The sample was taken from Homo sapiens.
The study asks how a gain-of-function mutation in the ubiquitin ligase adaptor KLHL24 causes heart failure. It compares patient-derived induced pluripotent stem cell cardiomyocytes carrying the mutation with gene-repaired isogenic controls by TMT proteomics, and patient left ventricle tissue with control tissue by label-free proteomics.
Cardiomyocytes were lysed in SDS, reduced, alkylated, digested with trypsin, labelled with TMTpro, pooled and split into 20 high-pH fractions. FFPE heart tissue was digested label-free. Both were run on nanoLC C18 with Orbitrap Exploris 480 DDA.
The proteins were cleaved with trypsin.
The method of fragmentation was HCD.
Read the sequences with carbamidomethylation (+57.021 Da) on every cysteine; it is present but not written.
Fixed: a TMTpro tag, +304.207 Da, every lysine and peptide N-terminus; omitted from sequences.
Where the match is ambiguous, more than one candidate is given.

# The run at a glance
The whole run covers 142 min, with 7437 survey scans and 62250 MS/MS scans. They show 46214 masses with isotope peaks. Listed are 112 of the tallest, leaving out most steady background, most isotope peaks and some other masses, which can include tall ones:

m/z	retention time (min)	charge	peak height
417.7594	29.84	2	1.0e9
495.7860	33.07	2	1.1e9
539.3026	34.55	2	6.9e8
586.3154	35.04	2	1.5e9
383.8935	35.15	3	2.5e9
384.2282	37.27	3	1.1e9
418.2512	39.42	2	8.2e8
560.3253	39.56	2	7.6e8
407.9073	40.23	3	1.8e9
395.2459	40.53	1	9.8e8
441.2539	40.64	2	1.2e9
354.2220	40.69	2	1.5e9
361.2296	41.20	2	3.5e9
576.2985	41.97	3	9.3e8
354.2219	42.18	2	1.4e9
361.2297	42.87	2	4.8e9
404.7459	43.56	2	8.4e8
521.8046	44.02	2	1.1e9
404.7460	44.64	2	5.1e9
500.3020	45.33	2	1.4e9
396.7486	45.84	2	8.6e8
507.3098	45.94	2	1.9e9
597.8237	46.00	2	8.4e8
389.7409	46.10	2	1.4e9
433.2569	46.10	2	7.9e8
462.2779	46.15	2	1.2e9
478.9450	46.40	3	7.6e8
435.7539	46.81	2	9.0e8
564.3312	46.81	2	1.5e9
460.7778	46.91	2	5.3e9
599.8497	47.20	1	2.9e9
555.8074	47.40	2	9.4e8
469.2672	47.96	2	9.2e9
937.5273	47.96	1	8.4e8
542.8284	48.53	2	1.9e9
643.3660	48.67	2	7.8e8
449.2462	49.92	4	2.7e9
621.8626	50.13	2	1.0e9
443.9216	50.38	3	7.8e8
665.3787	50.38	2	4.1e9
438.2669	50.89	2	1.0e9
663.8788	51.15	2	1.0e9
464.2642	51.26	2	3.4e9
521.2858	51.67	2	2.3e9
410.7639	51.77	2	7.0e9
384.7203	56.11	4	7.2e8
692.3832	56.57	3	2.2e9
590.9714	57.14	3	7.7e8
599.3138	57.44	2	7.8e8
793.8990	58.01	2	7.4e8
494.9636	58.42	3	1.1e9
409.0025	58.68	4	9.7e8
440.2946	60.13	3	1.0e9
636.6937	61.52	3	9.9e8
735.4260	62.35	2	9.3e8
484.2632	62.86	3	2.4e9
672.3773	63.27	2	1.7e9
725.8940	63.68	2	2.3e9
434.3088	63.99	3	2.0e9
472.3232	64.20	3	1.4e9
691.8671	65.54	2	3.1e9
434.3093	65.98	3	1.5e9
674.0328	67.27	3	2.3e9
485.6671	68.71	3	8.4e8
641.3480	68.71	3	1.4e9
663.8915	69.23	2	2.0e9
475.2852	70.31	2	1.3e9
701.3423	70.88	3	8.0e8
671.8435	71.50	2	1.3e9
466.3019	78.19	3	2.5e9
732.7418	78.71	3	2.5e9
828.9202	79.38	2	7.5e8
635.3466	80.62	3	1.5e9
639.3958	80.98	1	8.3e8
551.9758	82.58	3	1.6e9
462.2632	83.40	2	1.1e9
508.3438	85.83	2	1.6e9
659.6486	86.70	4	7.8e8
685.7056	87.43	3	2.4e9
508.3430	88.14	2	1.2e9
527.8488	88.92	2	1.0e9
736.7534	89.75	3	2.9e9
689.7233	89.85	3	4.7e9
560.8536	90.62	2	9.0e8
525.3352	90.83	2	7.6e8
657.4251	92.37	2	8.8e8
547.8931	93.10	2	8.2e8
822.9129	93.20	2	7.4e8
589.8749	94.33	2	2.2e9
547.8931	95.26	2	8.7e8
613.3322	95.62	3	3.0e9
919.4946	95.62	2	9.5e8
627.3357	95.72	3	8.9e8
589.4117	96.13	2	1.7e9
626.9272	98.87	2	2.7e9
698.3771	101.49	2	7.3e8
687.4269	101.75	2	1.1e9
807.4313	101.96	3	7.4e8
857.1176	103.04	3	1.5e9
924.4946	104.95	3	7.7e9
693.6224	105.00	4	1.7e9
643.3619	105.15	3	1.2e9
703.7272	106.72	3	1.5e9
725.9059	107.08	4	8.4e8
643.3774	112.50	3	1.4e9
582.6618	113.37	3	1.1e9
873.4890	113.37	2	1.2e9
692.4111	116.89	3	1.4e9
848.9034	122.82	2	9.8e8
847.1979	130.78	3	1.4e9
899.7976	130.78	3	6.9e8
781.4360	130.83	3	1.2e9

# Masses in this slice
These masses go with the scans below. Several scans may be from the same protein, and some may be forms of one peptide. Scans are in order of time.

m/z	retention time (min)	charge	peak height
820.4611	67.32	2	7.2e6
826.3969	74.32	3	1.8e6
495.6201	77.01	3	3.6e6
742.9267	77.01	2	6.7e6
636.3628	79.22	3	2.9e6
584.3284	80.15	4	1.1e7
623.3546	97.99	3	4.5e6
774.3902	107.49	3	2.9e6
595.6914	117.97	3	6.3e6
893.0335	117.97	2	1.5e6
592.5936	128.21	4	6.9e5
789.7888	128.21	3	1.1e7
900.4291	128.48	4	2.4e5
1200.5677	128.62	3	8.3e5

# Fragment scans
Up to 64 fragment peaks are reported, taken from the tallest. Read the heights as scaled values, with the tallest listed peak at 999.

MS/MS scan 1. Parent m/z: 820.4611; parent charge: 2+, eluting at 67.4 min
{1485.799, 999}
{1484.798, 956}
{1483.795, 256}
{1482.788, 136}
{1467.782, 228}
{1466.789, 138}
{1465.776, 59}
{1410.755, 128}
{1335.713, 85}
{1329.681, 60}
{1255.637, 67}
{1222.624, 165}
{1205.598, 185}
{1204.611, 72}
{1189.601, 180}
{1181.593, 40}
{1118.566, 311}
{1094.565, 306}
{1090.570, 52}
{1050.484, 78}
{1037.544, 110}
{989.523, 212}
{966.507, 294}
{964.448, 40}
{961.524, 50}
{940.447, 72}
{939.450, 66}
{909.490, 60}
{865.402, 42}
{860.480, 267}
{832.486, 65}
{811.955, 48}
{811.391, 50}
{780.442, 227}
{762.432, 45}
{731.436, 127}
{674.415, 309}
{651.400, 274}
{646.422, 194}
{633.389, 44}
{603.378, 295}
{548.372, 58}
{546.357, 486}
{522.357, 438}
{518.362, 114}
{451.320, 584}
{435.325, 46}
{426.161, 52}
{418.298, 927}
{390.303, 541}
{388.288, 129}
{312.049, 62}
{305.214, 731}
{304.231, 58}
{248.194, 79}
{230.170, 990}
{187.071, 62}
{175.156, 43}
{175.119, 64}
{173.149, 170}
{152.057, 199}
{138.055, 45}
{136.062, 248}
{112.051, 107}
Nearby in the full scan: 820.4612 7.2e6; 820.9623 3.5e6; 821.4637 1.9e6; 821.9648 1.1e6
Marked peaks: 187.071 is GE internal, 305.214 is intact tag, 390.303 is a1, 418.298 is b1, 451.320 is y1, 518.362 is a2, 522.357 is y2, 546.357 is b2, 603.378 is b3, 633.389 is y3-H2O, 646.422 is a4, 651.400 is y3, 674.415 is b4, 731.436 is b5, 762.432 is y4-H2O, 780.442 is y4, 811.955 is p-NH3++, 832.486 is a6, 860.480 is b6, 909.490 is y5, 961.524 is a7, 966.507 is y6, 989.523 is b7, 1037.544 is y7, 1090.570 is a8, 1094.565 is y8, 1118.566 is b8, 1189.601 is b9, 1204.611 is y9-H2O, 1205.598 is y9-NH3, 1222.624 is y9
Peptide candidates: {"LQGAGEEEAK": "99%"}
Protein: Ryanodine receptor 2 (RYR2, Q92736)

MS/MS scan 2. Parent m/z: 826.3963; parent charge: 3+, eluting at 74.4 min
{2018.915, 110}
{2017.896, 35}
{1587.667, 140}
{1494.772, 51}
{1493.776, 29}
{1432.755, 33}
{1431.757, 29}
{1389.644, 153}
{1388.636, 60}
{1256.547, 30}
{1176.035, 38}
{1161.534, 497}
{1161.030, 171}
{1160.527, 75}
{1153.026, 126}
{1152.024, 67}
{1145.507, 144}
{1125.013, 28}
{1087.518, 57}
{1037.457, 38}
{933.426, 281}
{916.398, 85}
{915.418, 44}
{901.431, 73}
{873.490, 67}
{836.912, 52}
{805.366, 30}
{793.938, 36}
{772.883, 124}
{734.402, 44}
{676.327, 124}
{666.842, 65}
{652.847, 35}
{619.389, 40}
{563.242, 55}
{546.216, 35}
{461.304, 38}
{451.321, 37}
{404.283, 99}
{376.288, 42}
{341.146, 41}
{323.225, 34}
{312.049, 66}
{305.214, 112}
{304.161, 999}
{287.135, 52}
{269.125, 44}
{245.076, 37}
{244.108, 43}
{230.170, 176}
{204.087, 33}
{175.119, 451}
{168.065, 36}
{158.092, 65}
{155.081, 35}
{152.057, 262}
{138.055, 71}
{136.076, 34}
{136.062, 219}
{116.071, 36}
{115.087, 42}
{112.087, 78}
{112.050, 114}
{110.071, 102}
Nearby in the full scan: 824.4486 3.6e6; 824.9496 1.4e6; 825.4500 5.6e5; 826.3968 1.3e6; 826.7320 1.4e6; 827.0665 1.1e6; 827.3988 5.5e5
Marked peaks: 112.087 is R-NH3 immonium, 155.081 is PG internal, 158.092 is y1-NH3, 175.119 is y1, 244.108 is GW internal, 245.076 is DE internal, 287.135 is y2-NH3, 304.161 is y2, 305.214 is intact tag, 341.146 is QPD internal, 376.288 is a1, 404.283 is b1, 461.304 is b2, 546.216 is y5-NH3, 563.242 is y5, 619.389 is a3, 666.842 is b9++, 676.327 is y6, 772.883 is b11++, 805.366 is y7, 836.912 is b12++, 873.490 is b5-NH3, 901.431 is b13++, 915.418 is y8-H2O, 916.398 is y8-NH3, 933.426 is y8, 1037.457 is y18++, 1087.518 is b17++, 1145.507 is y10, 1256.547 is y11-NH3, 1587.667 is y14
Peptide candidates: {"VGWSRPGCQPDQELGSDER": "99%"}
Protein: Ryanodine receptor 2 (RYR2, Q92736)

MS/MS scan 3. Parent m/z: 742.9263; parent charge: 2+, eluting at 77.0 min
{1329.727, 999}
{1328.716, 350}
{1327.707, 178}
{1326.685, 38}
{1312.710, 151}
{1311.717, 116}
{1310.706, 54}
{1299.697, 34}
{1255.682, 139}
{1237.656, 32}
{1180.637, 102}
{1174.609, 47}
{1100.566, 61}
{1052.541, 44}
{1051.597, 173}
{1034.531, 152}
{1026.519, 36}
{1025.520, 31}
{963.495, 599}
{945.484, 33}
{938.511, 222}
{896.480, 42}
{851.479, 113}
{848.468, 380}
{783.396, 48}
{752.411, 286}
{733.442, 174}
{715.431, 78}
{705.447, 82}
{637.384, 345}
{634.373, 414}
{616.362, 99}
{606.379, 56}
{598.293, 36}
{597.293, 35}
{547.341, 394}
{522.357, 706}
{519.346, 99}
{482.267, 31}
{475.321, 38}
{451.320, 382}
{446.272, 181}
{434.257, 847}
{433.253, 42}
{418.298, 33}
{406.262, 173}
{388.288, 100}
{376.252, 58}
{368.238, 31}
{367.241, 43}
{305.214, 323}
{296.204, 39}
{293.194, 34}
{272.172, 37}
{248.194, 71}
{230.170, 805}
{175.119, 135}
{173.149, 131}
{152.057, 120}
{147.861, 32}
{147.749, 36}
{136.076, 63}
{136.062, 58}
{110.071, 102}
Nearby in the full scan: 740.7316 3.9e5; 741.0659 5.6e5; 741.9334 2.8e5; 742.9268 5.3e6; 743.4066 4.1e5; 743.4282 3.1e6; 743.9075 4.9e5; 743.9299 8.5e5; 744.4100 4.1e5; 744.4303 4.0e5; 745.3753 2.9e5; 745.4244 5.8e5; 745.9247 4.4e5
Marked peaks: 305.214 is intact tag, 406.262 is a1, 434.257 is b1, 451.320 is y1, 519.346 is a2, 522.357 is y2, 547.341 is b2, 606.379 is a3, 616.362 is b3-H2O, 634.373 is b3, 637.384 is y3, 705.447 is a4, 715.431 is b4-H2O, 733.442 is b4, 752.411 is y4, 848.468 is b5, 851.479 is y5, 938.511 is y6, 945.484 is b6-H2O, 963.495 is b6, 1034.531 is b7, 1051.597 is y7
Peptide candidates: {"ELSVDDAK": "99%"}
Protein: Ryanodine receptor 2 (RYR2, Q92736)

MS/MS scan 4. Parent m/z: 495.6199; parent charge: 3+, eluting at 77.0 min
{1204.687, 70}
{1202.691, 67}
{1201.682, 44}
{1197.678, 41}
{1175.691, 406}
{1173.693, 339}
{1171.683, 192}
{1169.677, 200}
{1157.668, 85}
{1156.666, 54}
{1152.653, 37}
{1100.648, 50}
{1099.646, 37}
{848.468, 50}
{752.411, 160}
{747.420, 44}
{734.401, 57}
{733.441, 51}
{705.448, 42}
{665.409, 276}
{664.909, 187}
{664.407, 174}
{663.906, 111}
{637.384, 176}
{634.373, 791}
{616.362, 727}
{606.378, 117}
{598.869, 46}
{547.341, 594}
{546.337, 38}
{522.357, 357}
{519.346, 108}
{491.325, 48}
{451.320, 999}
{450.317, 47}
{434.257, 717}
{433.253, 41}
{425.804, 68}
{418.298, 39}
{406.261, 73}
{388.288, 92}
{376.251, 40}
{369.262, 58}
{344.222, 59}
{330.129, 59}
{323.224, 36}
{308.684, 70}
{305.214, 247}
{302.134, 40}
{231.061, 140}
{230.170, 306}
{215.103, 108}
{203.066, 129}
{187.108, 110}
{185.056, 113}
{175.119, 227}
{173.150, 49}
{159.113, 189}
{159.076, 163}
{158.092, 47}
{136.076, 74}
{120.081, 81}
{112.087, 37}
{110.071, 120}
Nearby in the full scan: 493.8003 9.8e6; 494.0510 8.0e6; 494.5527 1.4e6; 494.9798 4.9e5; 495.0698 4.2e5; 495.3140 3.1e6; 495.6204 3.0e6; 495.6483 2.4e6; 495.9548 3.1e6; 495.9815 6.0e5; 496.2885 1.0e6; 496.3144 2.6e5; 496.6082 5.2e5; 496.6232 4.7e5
Same neutral mass as scan 3, at another charge and at about the same time. Shared peaks include scan 3's b2, b3, b4, b5, y1, y2, y3 and y4.
Marked peaks: 159.113 is SV-CO internal, 187.108 is SV internal, 203.066 is DD-CO internal, 215.103 is VD internal, 231.061 is DD internal, 302.134 is SVD internal, 305.214 is intact tag, 330.129 is VDD internal, 406.261 is a1, 434.257 is b1, 451.320 is y1, 519.346 is a2, 522.357 is y2, 547.341 is b2, 606.378 is a3, 616.362 is b3-H2O, 634.373 is b3, 637.384 is y3, 705.448 is a4, 733.441 is b4, 734.401 is y4-H2O, 752.411 is y4, 848.468 is b5
Peptide candidates: {"ELSVDDAK": "99%"}
Protein: Ryanodine receptor 2 (RYR2, Q92736)

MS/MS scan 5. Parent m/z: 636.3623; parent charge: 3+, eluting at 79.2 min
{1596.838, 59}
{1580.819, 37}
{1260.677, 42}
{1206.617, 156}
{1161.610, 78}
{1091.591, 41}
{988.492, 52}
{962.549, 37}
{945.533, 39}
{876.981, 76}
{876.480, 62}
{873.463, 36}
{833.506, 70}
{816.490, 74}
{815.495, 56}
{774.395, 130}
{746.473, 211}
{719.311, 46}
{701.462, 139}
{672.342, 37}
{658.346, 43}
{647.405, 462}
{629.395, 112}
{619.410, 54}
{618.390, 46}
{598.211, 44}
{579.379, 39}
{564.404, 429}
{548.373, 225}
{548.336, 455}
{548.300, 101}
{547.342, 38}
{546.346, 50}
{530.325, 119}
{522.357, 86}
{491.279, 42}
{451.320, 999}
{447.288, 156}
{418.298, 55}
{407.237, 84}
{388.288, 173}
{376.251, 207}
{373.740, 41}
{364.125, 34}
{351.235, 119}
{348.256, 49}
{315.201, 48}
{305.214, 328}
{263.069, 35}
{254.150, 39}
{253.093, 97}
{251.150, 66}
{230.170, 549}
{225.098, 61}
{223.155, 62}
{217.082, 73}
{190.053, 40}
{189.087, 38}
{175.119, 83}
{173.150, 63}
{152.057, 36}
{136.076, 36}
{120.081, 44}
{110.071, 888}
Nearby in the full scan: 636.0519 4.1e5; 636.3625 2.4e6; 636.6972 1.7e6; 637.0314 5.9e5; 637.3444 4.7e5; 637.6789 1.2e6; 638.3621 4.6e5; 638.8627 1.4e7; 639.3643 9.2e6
Marked peaks: 110.071 is H immonium, 189.087 is SE-CO internal, 217.082 is SE internal, 223.155 is HL-CO internal, 225.098 is DH-CO internal, 251.150 is HL internal, 253.093 is DH internal, 305.214 is intact tag, 348.256 is a1, 351.235 is y3++, 376.251 is b1, 447.288 is b2, 451.320 is y1, 530.325 is b3-H2O, 548.336 is b3, 564.404 is y2, 619.410 is a4, 629.395 is b4-H2O, 647.405 is b4, 672.342 is b10++, 701.462 is y3, 746.473 is b5, 815.495 is b6-H2O, 816.490 is y4, 833.506 is b6, 945.533 is y5, 962.549 is b7, 1091.591 is b8, 1161.610 is y7, 1206.617 is b9, 1260.677 is y8
Peptide candidates: {"AATVVSEEDHLK": "99%"}
Protein: Ryanodine receptor 2 (RYR2, Q92736)
Probably co-isolated: GEGPEVDM(+15.99)NLPK (3+), giving 491.279 is b2, 548.300 is b3, 548.373 is y2, 774.395 is b5, 873.463 is b6, 988.492 is b7

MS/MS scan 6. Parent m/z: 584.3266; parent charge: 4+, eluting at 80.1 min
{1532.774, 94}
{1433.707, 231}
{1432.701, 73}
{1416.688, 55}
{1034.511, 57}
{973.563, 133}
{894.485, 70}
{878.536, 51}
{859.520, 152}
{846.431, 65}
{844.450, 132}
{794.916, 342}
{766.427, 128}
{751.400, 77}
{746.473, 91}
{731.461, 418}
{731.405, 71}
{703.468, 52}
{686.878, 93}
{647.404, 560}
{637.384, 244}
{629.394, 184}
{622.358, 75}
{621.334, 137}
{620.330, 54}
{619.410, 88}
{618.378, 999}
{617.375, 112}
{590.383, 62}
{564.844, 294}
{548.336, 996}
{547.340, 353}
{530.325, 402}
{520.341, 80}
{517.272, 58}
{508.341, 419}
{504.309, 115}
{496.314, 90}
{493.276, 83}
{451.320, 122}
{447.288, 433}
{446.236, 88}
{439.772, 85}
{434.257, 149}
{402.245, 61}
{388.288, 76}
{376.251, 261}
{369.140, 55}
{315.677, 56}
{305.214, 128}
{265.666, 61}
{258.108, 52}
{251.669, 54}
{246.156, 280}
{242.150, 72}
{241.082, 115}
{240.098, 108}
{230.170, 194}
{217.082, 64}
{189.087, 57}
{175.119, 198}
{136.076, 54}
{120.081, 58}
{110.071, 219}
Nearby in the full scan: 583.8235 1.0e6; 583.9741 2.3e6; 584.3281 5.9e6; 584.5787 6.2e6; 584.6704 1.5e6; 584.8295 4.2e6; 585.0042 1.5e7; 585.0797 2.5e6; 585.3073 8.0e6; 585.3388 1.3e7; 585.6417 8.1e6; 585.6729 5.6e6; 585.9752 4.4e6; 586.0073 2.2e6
Against scan 5, this peptide measures about 427.21 Da heavier. The peaks in common include that scan's b1, b2, b3, b4 and b5. Moved by the same mass, divided by the ion's charge: scan 5's y1 to 878.536 (y5 here), y3++ to 564.844 (y7++ here).
Marked peaks: 110.071 is H immonium, 175.119 is y1, 189.087 is SE-CO internal, 217.082 is SE internal, 246.156 is y2, 305.214 is intact tag, 376.251 is b1, 439.772 is y5++, 446.236 is y4, 447.288 is b2, 496.314 is y6++, 520.341 is a3, 530.325 is b3-H2O, 548.336 is b3, 564.844 is y7++, 619.410 is a4, 622.358 is y8++, 629.394 is b4-H2O, 647.404 is b4, 686.878 is y9++, 746.473 is b5, 751.400 is y10++, 794.916 is y11++, 844.450 is y12++, 878.536 is y5
Peptide candidates: {"AATVVSEEDHLKAEAR": "99%"}
Protein: Ryanodine receptor 2 (RYR2, Q92736)
Probably co-isolated: ELALQQEEGK (3+), giving 451.320 is y1, 508.341 is y2, 547.340 is b2, 618.378 is b3, 637.384 is y3, 731.461 is b4, 766.427 is y4, 859.520 is b5, 894.485 is y5

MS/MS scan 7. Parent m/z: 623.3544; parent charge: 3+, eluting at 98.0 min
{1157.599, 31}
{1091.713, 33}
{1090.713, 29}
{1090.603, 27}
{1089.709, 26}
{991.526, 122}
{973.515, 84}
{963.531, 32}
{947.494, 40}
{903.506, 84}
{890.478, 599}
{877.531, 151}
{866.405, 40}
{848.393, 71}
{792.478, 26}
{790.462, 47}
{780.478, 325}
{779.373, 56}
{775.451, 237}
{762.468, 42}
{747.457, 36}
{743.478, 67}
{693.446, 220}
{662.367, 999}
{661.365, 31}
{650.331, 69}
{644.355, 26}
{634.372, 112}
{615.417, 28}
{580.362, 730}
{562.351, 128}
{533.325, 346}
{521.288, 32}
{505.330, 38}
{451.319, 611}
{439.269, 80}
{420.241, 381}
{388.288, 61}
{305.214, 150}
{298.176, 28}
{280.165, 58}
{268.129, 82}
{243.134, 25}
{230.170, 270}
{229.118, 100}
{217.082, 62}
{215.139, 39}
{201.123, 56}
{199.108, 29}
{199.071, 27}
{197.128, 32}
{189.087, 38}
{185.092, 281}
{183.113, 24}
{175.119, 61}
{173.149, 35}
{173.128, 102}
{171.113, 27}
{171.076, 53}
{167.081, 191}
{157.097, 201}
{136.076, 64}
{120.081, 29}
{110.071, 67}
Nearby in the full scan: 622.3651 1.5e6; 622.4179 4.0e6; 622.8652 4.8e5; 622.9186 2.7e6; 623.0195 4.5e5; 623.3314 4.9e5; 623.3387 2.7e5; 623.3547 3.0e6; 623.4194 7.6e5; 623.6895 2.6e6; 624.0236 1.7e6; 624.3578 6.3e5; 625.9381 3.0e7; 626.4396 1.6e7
Marked peaks: 157.097 is PS-CO internal, 167.081 is PS-H2O internal, 171.113 is TP-CO internal, 173.128 is SI-CO internal, 183.113 is SI-H2O internal, 185.092 is PS internal, 189.087 is DT-CO internal, 199.071 is DT-H2O internal, 199.108 is TP internal, 201.123 is SI internal, 215.139 is LE-CO internal, 217.082 is DT internal, 229.118 is LD internal, 243.134 is LE internal, 280.165 is PSI-H2O internal, 298.176 is PSI internal, 305.214 is intact tag, 420.241 is b1, 439.269 is y5++, 451.319 is y1, 505.330 is a2, 533.325 is b2, 562.351 is y2-H2O, 580.362 is y2, 634.372 is a3, 644.355 is b3-H2O, 662.367 is b3, 693.446 is y3, 747.457 is a4, 762.468 is y4-H2O, 775.451 is b4, 780.478 is y4, 877.531 is y5, 890.478 is b5, 963.531 is a6, 973.515 is b6-H2O, 991.526 is b6, 1157.599 is b8-H2O
Peptide candidates: {"DLELDTPSIEK": "99%"}
Protein: Ryanodine receptor 2 (RYR2, Q92736)

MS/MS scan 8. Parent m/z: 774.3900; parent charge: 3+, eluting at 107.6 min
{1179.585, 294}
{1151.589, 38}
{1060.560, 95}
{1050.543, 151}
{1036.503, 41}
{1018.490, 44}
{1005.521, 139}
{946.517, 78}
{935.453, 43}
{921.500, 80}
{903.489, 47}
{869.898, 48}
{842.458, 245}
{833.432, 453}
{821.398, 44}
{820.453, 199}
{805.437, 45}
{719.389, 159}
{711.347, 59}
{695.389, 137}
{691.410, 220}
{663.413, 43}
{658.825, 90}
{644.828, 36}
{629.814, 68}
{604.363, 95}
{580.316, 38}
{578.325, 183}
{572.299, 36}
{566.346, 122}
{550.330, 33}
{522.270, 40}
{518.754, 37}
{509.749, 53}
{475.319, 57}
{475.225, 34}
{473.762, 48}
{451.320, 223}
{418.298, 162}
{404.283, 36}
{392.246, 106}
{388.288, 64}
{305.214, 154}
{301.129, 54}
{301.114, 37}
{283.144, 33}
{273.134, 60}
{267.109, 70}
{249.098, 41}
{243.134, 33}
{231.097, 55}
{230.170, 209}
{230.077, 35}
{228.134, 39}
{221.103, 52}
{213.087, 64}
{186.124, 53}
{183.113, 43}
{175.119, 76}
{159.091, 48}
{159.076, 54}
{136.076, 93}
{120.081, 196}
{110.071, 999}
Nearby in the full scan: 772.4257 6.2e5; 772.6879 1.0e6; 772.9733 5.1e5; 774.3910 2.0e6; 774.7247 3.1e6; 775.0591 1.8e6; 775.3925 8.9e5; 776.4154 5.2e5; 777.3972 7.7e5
Marked peaks: 110.071 is H immonium, 120.081 is F immonium, 136.076 is Y immonium, 159.091 is W immonium, 213.087 is ET-H2O internal, 231.097 is ET internal, 243.134 is IE internal, 249.098 is EH-H2O internal, 267.109 is EH internal, 273.134 is HY-CO internal, 301.129 is HY internal, 305.214 is intact tag, 392.246 is b1, 451.320 is y1, 550.330 is a2, 566.346 is y2, 578.325 is b2, 658.825 is b8++, 663.413 is a3, 691.410 is b3, 695.389 is y3, 820.453 is b4, 842.458 is y4, 903.489 is b5-H2O, 921.500 is b5, 1005.521 is y5, 1050.543 is b6, 1151.589 is a7, 1179.585 is b7
Peptide candidates: {"SWIETEEHYFEDK": "99%"}
Protein: Ryanodine receptor 2 (RYR2, Q92736)

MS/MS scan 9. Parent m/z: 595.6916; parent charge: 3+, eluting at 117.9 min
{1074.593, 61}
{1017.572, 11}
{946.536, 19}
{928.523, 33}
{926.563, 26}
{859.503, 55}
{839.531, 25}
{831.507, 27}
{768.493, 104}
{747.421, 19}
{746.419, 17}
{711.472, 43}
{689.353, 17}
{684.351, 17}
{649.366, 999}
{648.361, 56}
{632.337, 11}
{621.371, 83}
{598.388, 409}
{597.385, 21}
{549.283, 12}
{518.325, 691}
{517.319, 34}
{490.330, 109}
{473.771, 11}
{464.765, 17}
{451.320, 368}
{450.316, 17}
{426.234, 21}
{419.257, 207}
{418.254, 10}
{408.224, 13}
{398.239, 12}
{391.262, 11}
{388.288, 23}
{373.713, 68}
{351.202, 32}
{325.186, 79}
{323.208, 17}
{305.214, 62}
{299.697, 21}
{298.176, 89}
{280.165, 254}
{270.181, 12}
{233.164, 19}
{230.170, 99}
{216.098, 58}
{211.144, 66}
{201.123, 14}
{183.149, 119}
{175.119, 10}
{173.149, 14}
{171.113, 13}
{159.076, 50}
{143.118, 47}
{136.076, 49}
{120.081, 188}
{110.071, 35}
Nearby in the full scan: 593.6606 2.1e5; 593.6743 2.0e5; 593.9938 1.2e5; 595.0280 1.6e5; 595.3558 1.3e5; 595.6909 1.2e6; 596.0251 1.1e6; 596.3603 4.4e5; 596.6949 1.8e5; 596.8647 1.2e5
Marked peaks: 120.081 is F immonium, 143.118 is GL-CO internal, 159.076 is SA internal, 171.113 is GL internal, 183.149 is PL-CO internal, 201.123 is LS internal, 211.144 is PL internal, 216.098 is SAG internal, 280.165 is PLS-H2O internal, 298.176 is PLS internal, 299.697 is y2++, 305.214 is intact tag, 391.262 is a1, 419.257 is b1, 426.234 is PLSAG internal, 451.320 is y1, 490.330 is a2, 518.325 is b2, 598.388 is y2, 621.371 is a3, 632.337 is b3-NH3, 649.366 is b3, 711.472 is y3, 746.419 is b4, 768.493 is y4, 831.507 is a5, 839.531 is y5, 859.503 is b5, 926.563 is y6, 928.523 is b6-H2O, 946.536 is b6, 1017.572 is b7, 1074.593 is b8
Peptide candidates: {"NVMPLSAGLFK": "99%"}
Protein: Ryanodine receptor 2 (RYR2, Q92736)

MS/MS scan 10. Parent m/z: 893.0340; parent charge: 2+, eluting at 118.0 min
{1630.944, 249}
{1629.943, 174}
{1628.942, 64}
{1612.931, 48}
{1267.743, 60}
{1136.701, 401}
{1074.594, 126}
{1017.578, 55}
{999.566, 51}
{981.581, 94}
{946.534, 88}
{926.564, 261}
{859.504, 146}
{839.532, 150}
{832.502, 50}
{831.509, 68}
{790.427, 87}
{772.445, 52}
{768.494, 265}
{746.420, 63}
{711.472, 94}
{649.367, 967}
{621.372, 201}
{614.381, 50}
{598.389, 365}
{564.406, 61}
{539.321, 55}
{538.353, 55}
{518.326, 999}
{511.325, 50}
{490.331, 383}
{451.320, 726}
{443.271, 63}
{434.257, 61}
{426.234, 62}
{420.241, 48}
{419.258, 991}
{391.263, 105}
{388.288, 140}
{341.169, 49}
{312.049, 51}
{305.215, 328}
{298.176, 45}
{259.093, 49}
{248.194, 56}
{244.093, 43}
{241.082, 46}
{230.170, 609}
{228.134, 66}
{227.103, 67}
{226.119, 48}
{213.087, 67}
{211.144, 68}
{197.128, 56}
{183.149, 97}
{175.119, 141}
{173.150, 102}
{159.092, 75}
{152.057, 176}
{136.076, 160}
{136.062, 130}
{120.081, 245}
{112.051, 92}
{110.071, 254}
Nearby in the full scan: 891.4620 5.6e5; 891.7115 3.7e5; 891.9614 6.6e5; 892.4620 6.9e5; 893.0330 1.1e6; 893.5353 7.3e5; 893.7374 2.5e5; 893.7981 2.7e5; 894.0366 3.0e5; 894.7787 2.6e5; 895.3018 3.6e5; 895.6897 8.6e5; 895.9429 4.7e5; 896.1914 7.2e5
The same neutral mass as scan 9, at another charge and at about the same time. Shared peaks include that scan's b7, b8, y1, y2, y3, y4, y5 and y6.
Marked peaks: 120.081 is F immonium, 183.149 is PL-CO internal, 211.144 is PL internal, 298.176 is PLS internal, 305.215 is intact tag, 391.263 is a1, 419.258 is b1, 426.234 is PLSAG internal, 451.320 is y1, 490.331 is a2, 511.325 is y7-H2O++, 518.326 is b2, 539.321 is PLSAGL internal, 598.389 is y2, 621.372 is a3, 649.367 is b3, 711.472 is y3, 746.420 is b4, 768.494 is y4, 831.509 is a5, 839.532 is y5, 859.504 is b5, 926.564 is y6, 946.534 is b6, 999.566 is b7-H2O, 1017.578 is b7, 1074.594 is b8, 1136.701 is y8, 1267.743 is y9
Peptide candidates: {"NVMPLSAGLFK": "99%"}
Protein: Ryanodine receptor 2 (RYR2, Q92736)

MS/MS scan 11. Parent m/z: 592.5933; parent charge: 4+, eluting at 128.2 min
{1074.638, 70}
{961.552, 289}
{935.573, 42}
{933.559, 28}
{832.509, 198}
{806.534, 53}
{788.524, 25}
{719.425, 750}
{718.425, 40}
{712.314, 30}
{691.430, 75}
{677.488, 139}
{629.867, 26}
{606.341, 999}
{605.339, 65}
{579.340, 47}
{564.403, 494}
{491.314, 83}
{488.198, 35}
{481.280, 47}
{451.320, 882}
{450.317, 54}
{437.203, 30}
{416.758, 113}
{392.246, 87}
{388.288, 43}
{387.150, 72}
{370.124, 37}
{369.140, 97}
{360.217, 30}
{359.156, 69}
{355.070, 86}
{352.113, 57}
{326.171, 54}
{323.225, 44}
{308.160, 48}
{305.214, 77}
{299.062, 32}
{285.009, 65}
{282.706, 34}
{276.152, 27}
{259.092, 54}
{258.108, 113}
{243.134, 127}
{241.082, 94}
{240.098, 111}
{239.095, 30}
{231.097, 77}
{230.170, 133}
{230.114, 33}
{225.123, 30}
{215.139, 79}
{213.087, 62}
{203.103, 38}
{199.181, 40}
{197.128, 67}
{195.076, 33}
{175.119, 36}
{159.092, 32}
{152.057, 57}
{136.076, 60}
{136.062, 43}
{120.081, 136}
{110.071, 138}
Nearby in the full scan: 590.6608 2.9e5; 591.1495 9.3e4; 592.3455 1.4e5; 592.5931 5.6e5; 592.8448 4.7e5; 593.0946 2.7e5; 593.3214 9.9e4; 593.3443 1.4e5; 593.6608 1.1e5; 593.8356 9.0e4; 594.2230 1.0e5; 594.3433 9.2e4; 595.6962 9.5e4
Marked peaks: 197.128 is LT-H2O internal, 203.103 is TE-CO internal, 213.087 is TE-H2O internal, 215.139 is LT internal, 225.123 is LE-H2O internal, 230.114 is EQ-CO internal, 231.097 is TE internal, 240.098 is EQ-H2O internal, 241.082 is EE-H2O internal, 243.134 is LE internal, 258.108 is EQ internal, 259.092 is EE internal, 282.706 is y2++, 305.214 is intact tag, 359.156 is TEQ internal, 369.140 is EQE-H2O internal, 387.150 is EQE internal, 392.246 is b1, 451.320 is y1, 488.198 is TEQE internal, 491.314 is b2, 564.403 is y2, 606.341 is b3, 677.488 is y3, 691.430 is a4, 719.425 is b4, 788.524 is y4-H2O, 806.534 is y4, 832.509 is b5, 933.559 is a6, 935.573 is y5, 961.552 is b6, 1074.638 is b7
Peptide candidates: {"SVDILELTEQEELLK": "99%"}
Protein: Ryanodine receptor 2 (RYR2, Q92736)

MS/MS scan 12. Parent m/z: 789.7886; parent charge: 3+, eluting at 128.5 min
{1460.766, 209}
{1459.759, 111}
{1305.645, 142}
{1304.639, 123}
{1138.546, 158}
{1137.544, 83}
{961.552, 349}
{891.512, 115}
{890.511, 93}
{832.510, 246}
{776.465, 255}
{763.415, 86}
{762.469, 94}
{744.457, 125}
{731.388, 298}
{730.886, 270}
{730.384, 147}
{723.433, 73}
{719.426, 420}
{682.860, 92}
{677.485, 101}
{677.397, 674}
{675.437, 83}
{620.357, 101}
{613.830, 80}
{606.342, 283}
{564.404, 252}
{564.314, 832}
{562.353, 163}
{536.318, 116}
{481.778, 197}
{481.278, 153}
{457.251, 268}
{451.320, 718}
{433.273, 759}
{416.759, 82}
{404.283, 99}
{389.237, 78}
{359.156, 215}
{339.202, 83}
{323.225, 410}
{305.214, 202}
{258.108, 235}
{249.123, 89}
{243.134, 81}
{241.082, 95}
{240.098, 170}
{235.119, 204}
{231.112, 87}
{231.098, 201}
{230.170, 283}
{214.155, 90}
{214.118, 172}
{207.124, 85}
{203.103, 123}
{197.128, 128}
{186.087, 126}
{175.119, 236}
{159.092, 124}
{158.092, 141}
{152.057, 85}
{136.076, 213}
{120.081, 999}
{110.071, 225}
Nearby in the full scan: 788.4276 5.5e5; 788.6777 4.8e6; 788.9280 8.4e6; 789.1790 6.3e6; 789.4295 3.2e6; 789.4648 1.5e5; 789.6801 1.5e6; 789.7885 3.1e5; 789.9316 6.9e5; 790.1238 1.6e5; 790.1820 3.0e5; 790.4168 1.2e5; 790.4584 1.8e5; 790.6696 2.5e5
The same neutral mass as scan 11, at another charge and at about the same time. Shared peaks include that scan's b3, b4, b5, b6, y1, y2 and y3.
Marked peaks: 305.214 is intact tag, 451.320 is y1, 564.404 is y2, 606.342 is b3, 677.485 is y3, 719.426 is b4, 832.510 is b5, 961.552 is b6
Peptide candidates: {"SVDILELTEQEELLK": "98%"}
Protein: Ryanodine receptor 2 (RYR2, Q92736)

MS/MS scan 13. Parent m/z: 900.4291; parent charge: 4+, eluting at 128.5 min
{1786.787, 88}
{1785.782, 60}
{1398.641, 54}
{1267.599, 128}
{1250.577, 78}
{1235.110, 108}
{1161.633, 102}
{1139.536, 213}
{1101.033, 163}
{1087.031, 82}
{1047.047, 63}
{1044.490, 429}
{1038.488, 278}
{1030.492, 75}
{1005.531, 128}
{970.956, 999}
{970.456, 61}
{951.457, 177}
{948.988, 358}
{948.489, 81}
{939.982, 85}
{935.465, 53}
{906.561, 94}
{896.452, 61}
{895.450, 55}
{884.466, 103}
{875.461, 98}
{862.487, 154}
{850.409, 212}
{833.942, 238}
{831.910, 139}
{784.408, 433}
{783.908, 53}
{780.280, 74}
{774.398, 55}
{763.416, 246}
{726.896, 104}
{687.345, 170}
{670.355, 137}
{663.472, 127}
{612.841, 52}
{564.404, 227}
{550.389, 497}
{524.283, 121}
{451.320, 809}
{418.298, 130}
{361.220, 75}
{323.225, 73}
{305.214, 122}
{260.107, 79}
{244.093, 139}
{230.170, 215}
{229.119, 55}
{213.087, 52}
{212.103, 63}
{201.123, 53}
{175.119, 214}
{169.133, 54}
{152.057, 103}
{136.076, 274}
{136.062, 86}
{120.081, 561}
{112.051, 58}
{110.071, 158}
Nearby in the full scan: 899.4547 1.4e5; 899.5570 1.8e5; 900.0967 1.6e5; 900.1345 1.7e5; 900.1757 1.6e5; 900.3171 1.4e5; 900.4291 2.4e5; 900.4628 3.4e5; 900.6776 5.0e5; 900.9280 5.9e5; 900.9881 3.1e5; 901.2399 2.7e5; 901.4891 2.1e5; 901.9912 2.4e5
Marked peaks: 120.081 is F immonium, 136.076 is Y immonium, 175.119 is y1, 260.107 is MQ internal, 305.214 is intact tag, 361.220 is y3, 418.298 is b1, 524.283 is y4, 687.345 is y5, 763.416 is b4, 774.398 is b11++, 831.910 is b12++, 850.409 is y6, 862.487 is b5, 951.457 is y7, 970.956 is b14++, 1038.488 is y8, 1044.490 is b15++, 1101.033 is b16++, 1139.536 is y9, 1161.633 is b8, 1250.577 is y10-NH3, 1267.599 is y10, 1398.641 is y11
Peptide candidates: {"LTEDVLADDRDDYDFLMQTSTYYYSVR": "99%"}
Protein: Ryanodine receptor 2 (RYR2, Q92736)

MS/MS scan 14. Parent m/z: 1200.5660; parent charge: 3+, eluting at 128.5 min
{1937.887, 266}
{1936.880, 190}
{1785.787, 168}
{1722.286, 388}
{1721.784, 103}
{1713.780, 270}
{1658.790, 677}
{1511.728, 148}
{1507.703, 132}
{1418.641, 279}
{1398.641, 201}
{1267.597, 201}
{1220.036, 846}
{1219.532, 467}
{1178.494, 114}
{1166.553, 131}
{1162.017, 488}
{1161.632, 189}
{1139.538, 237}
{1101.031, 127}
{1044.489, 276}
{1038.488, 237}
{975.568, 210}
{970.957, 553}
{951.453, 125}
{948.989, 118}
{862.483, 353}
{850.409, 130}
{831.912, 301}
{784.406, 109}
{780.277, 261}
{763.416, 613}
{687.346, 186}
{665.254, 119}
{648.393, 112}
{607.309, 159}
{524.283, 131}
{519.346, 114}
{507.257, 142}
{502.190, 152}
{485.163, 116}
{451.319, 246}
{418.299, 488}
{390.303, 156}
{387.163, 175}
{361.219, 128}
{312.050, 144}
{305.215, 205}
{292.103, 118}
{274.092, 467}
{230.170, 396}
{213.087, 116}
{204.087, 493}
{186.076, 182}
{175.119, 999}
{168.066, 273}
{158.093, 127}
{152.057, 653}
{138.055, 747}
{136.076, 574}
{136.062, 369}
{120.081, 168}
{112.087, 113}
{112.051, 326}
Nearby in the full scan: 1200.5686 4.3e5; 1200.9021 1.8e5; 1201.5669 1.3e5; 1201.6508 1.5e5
Marked peaks: 112.087 is R-NH3 immonium, 120.081 is F immonium, 136.076 is Y immonium, 158.093 is y1-NH3, 175.119 is y1, 305.215 is intact tag, 361.219 is y3, 387.163 is DDR internal, 390.303 is a1, 418.299 is b1, 502.190 is DDRD internal, 507.257 is y4-NH3, 519.346 is b2, 524.283 is y4, 648.393 is b3, 687.346 is y5, 763.416 is b4, 831.912 is b12++, 850.409 is y6, 862.483 is b5, 951.453 is y7, 970.957 is b14++, 975.568 is b6, 1038.488 is y8, 1044.489 is b15++, 1101.031 is b16++, 1139.538 is y9, 1161.632 is b8, 1162.017 is y18++, 1166.553 is b17++, 1219.532 is y19++, 1220.036 is y19++ iso1, 1267.597 is y10, 1398.641 is y11, 1418.641 is y23++, 1511.728 is y12, 1658.790 is y13, 1936.880 is y15, 1937.887 is y15 iso1
Peptide candidates: {"LTEDVLADDRDDYDFLMQTSTYYYSVR picked at isotope +1": "99%"}
Protein: Ryanodine receptor 2 (RYR2, Q92736)

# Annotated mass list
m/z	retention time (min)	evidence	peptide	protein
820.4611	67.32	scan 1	LQGAGEEEAK	RYR2
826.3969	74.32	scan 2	VGWSRPGCQPDQELGSDER	RYR2
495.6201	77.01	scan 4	ELSVDDAK	RYR2
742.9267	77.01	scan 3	ELSVDDAK	RYR2
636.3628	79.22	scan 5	AATVVSEEDHLK	RYR2
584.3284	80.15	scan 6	AATVVSEEDHLKAEAR	RYR2
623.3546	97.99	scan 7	DLELDTPSIEK	RYR2
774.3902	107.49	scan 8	SWIETEEHYFEDK	RYR2
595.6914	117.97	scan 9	NVMPLSAGLFK	RYR2
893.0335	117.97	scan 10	NVMPLSAGLFK	RYR2
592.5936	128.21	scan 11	SVDILELTEQEELLK	RYR2
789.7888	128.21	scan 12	SVDILELTEQEELLK	RYR2
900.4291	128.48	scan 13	LTEDVLADDRDDYDFLMQTSTYYYSVR	RYR2
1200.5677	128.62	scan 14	LTEDVLADDRDDYDFLMQTSTYYYSVR picked at isotope +1	RYR2

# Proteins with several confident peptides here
- Scans 1, 2, 3, 4, 5, 6, 7, 8, 9, 10, 11, 12, 13 and 14: 10 peptides of Ryanodine receptor 2 (RYR2, Q92736). These scans cover residues 1115-1133, 1405-1431, 1562-1572, 1638-1652, 1867-1884, 2909-2919, 3330-3345 and 3627-3639 of its 4967 residues.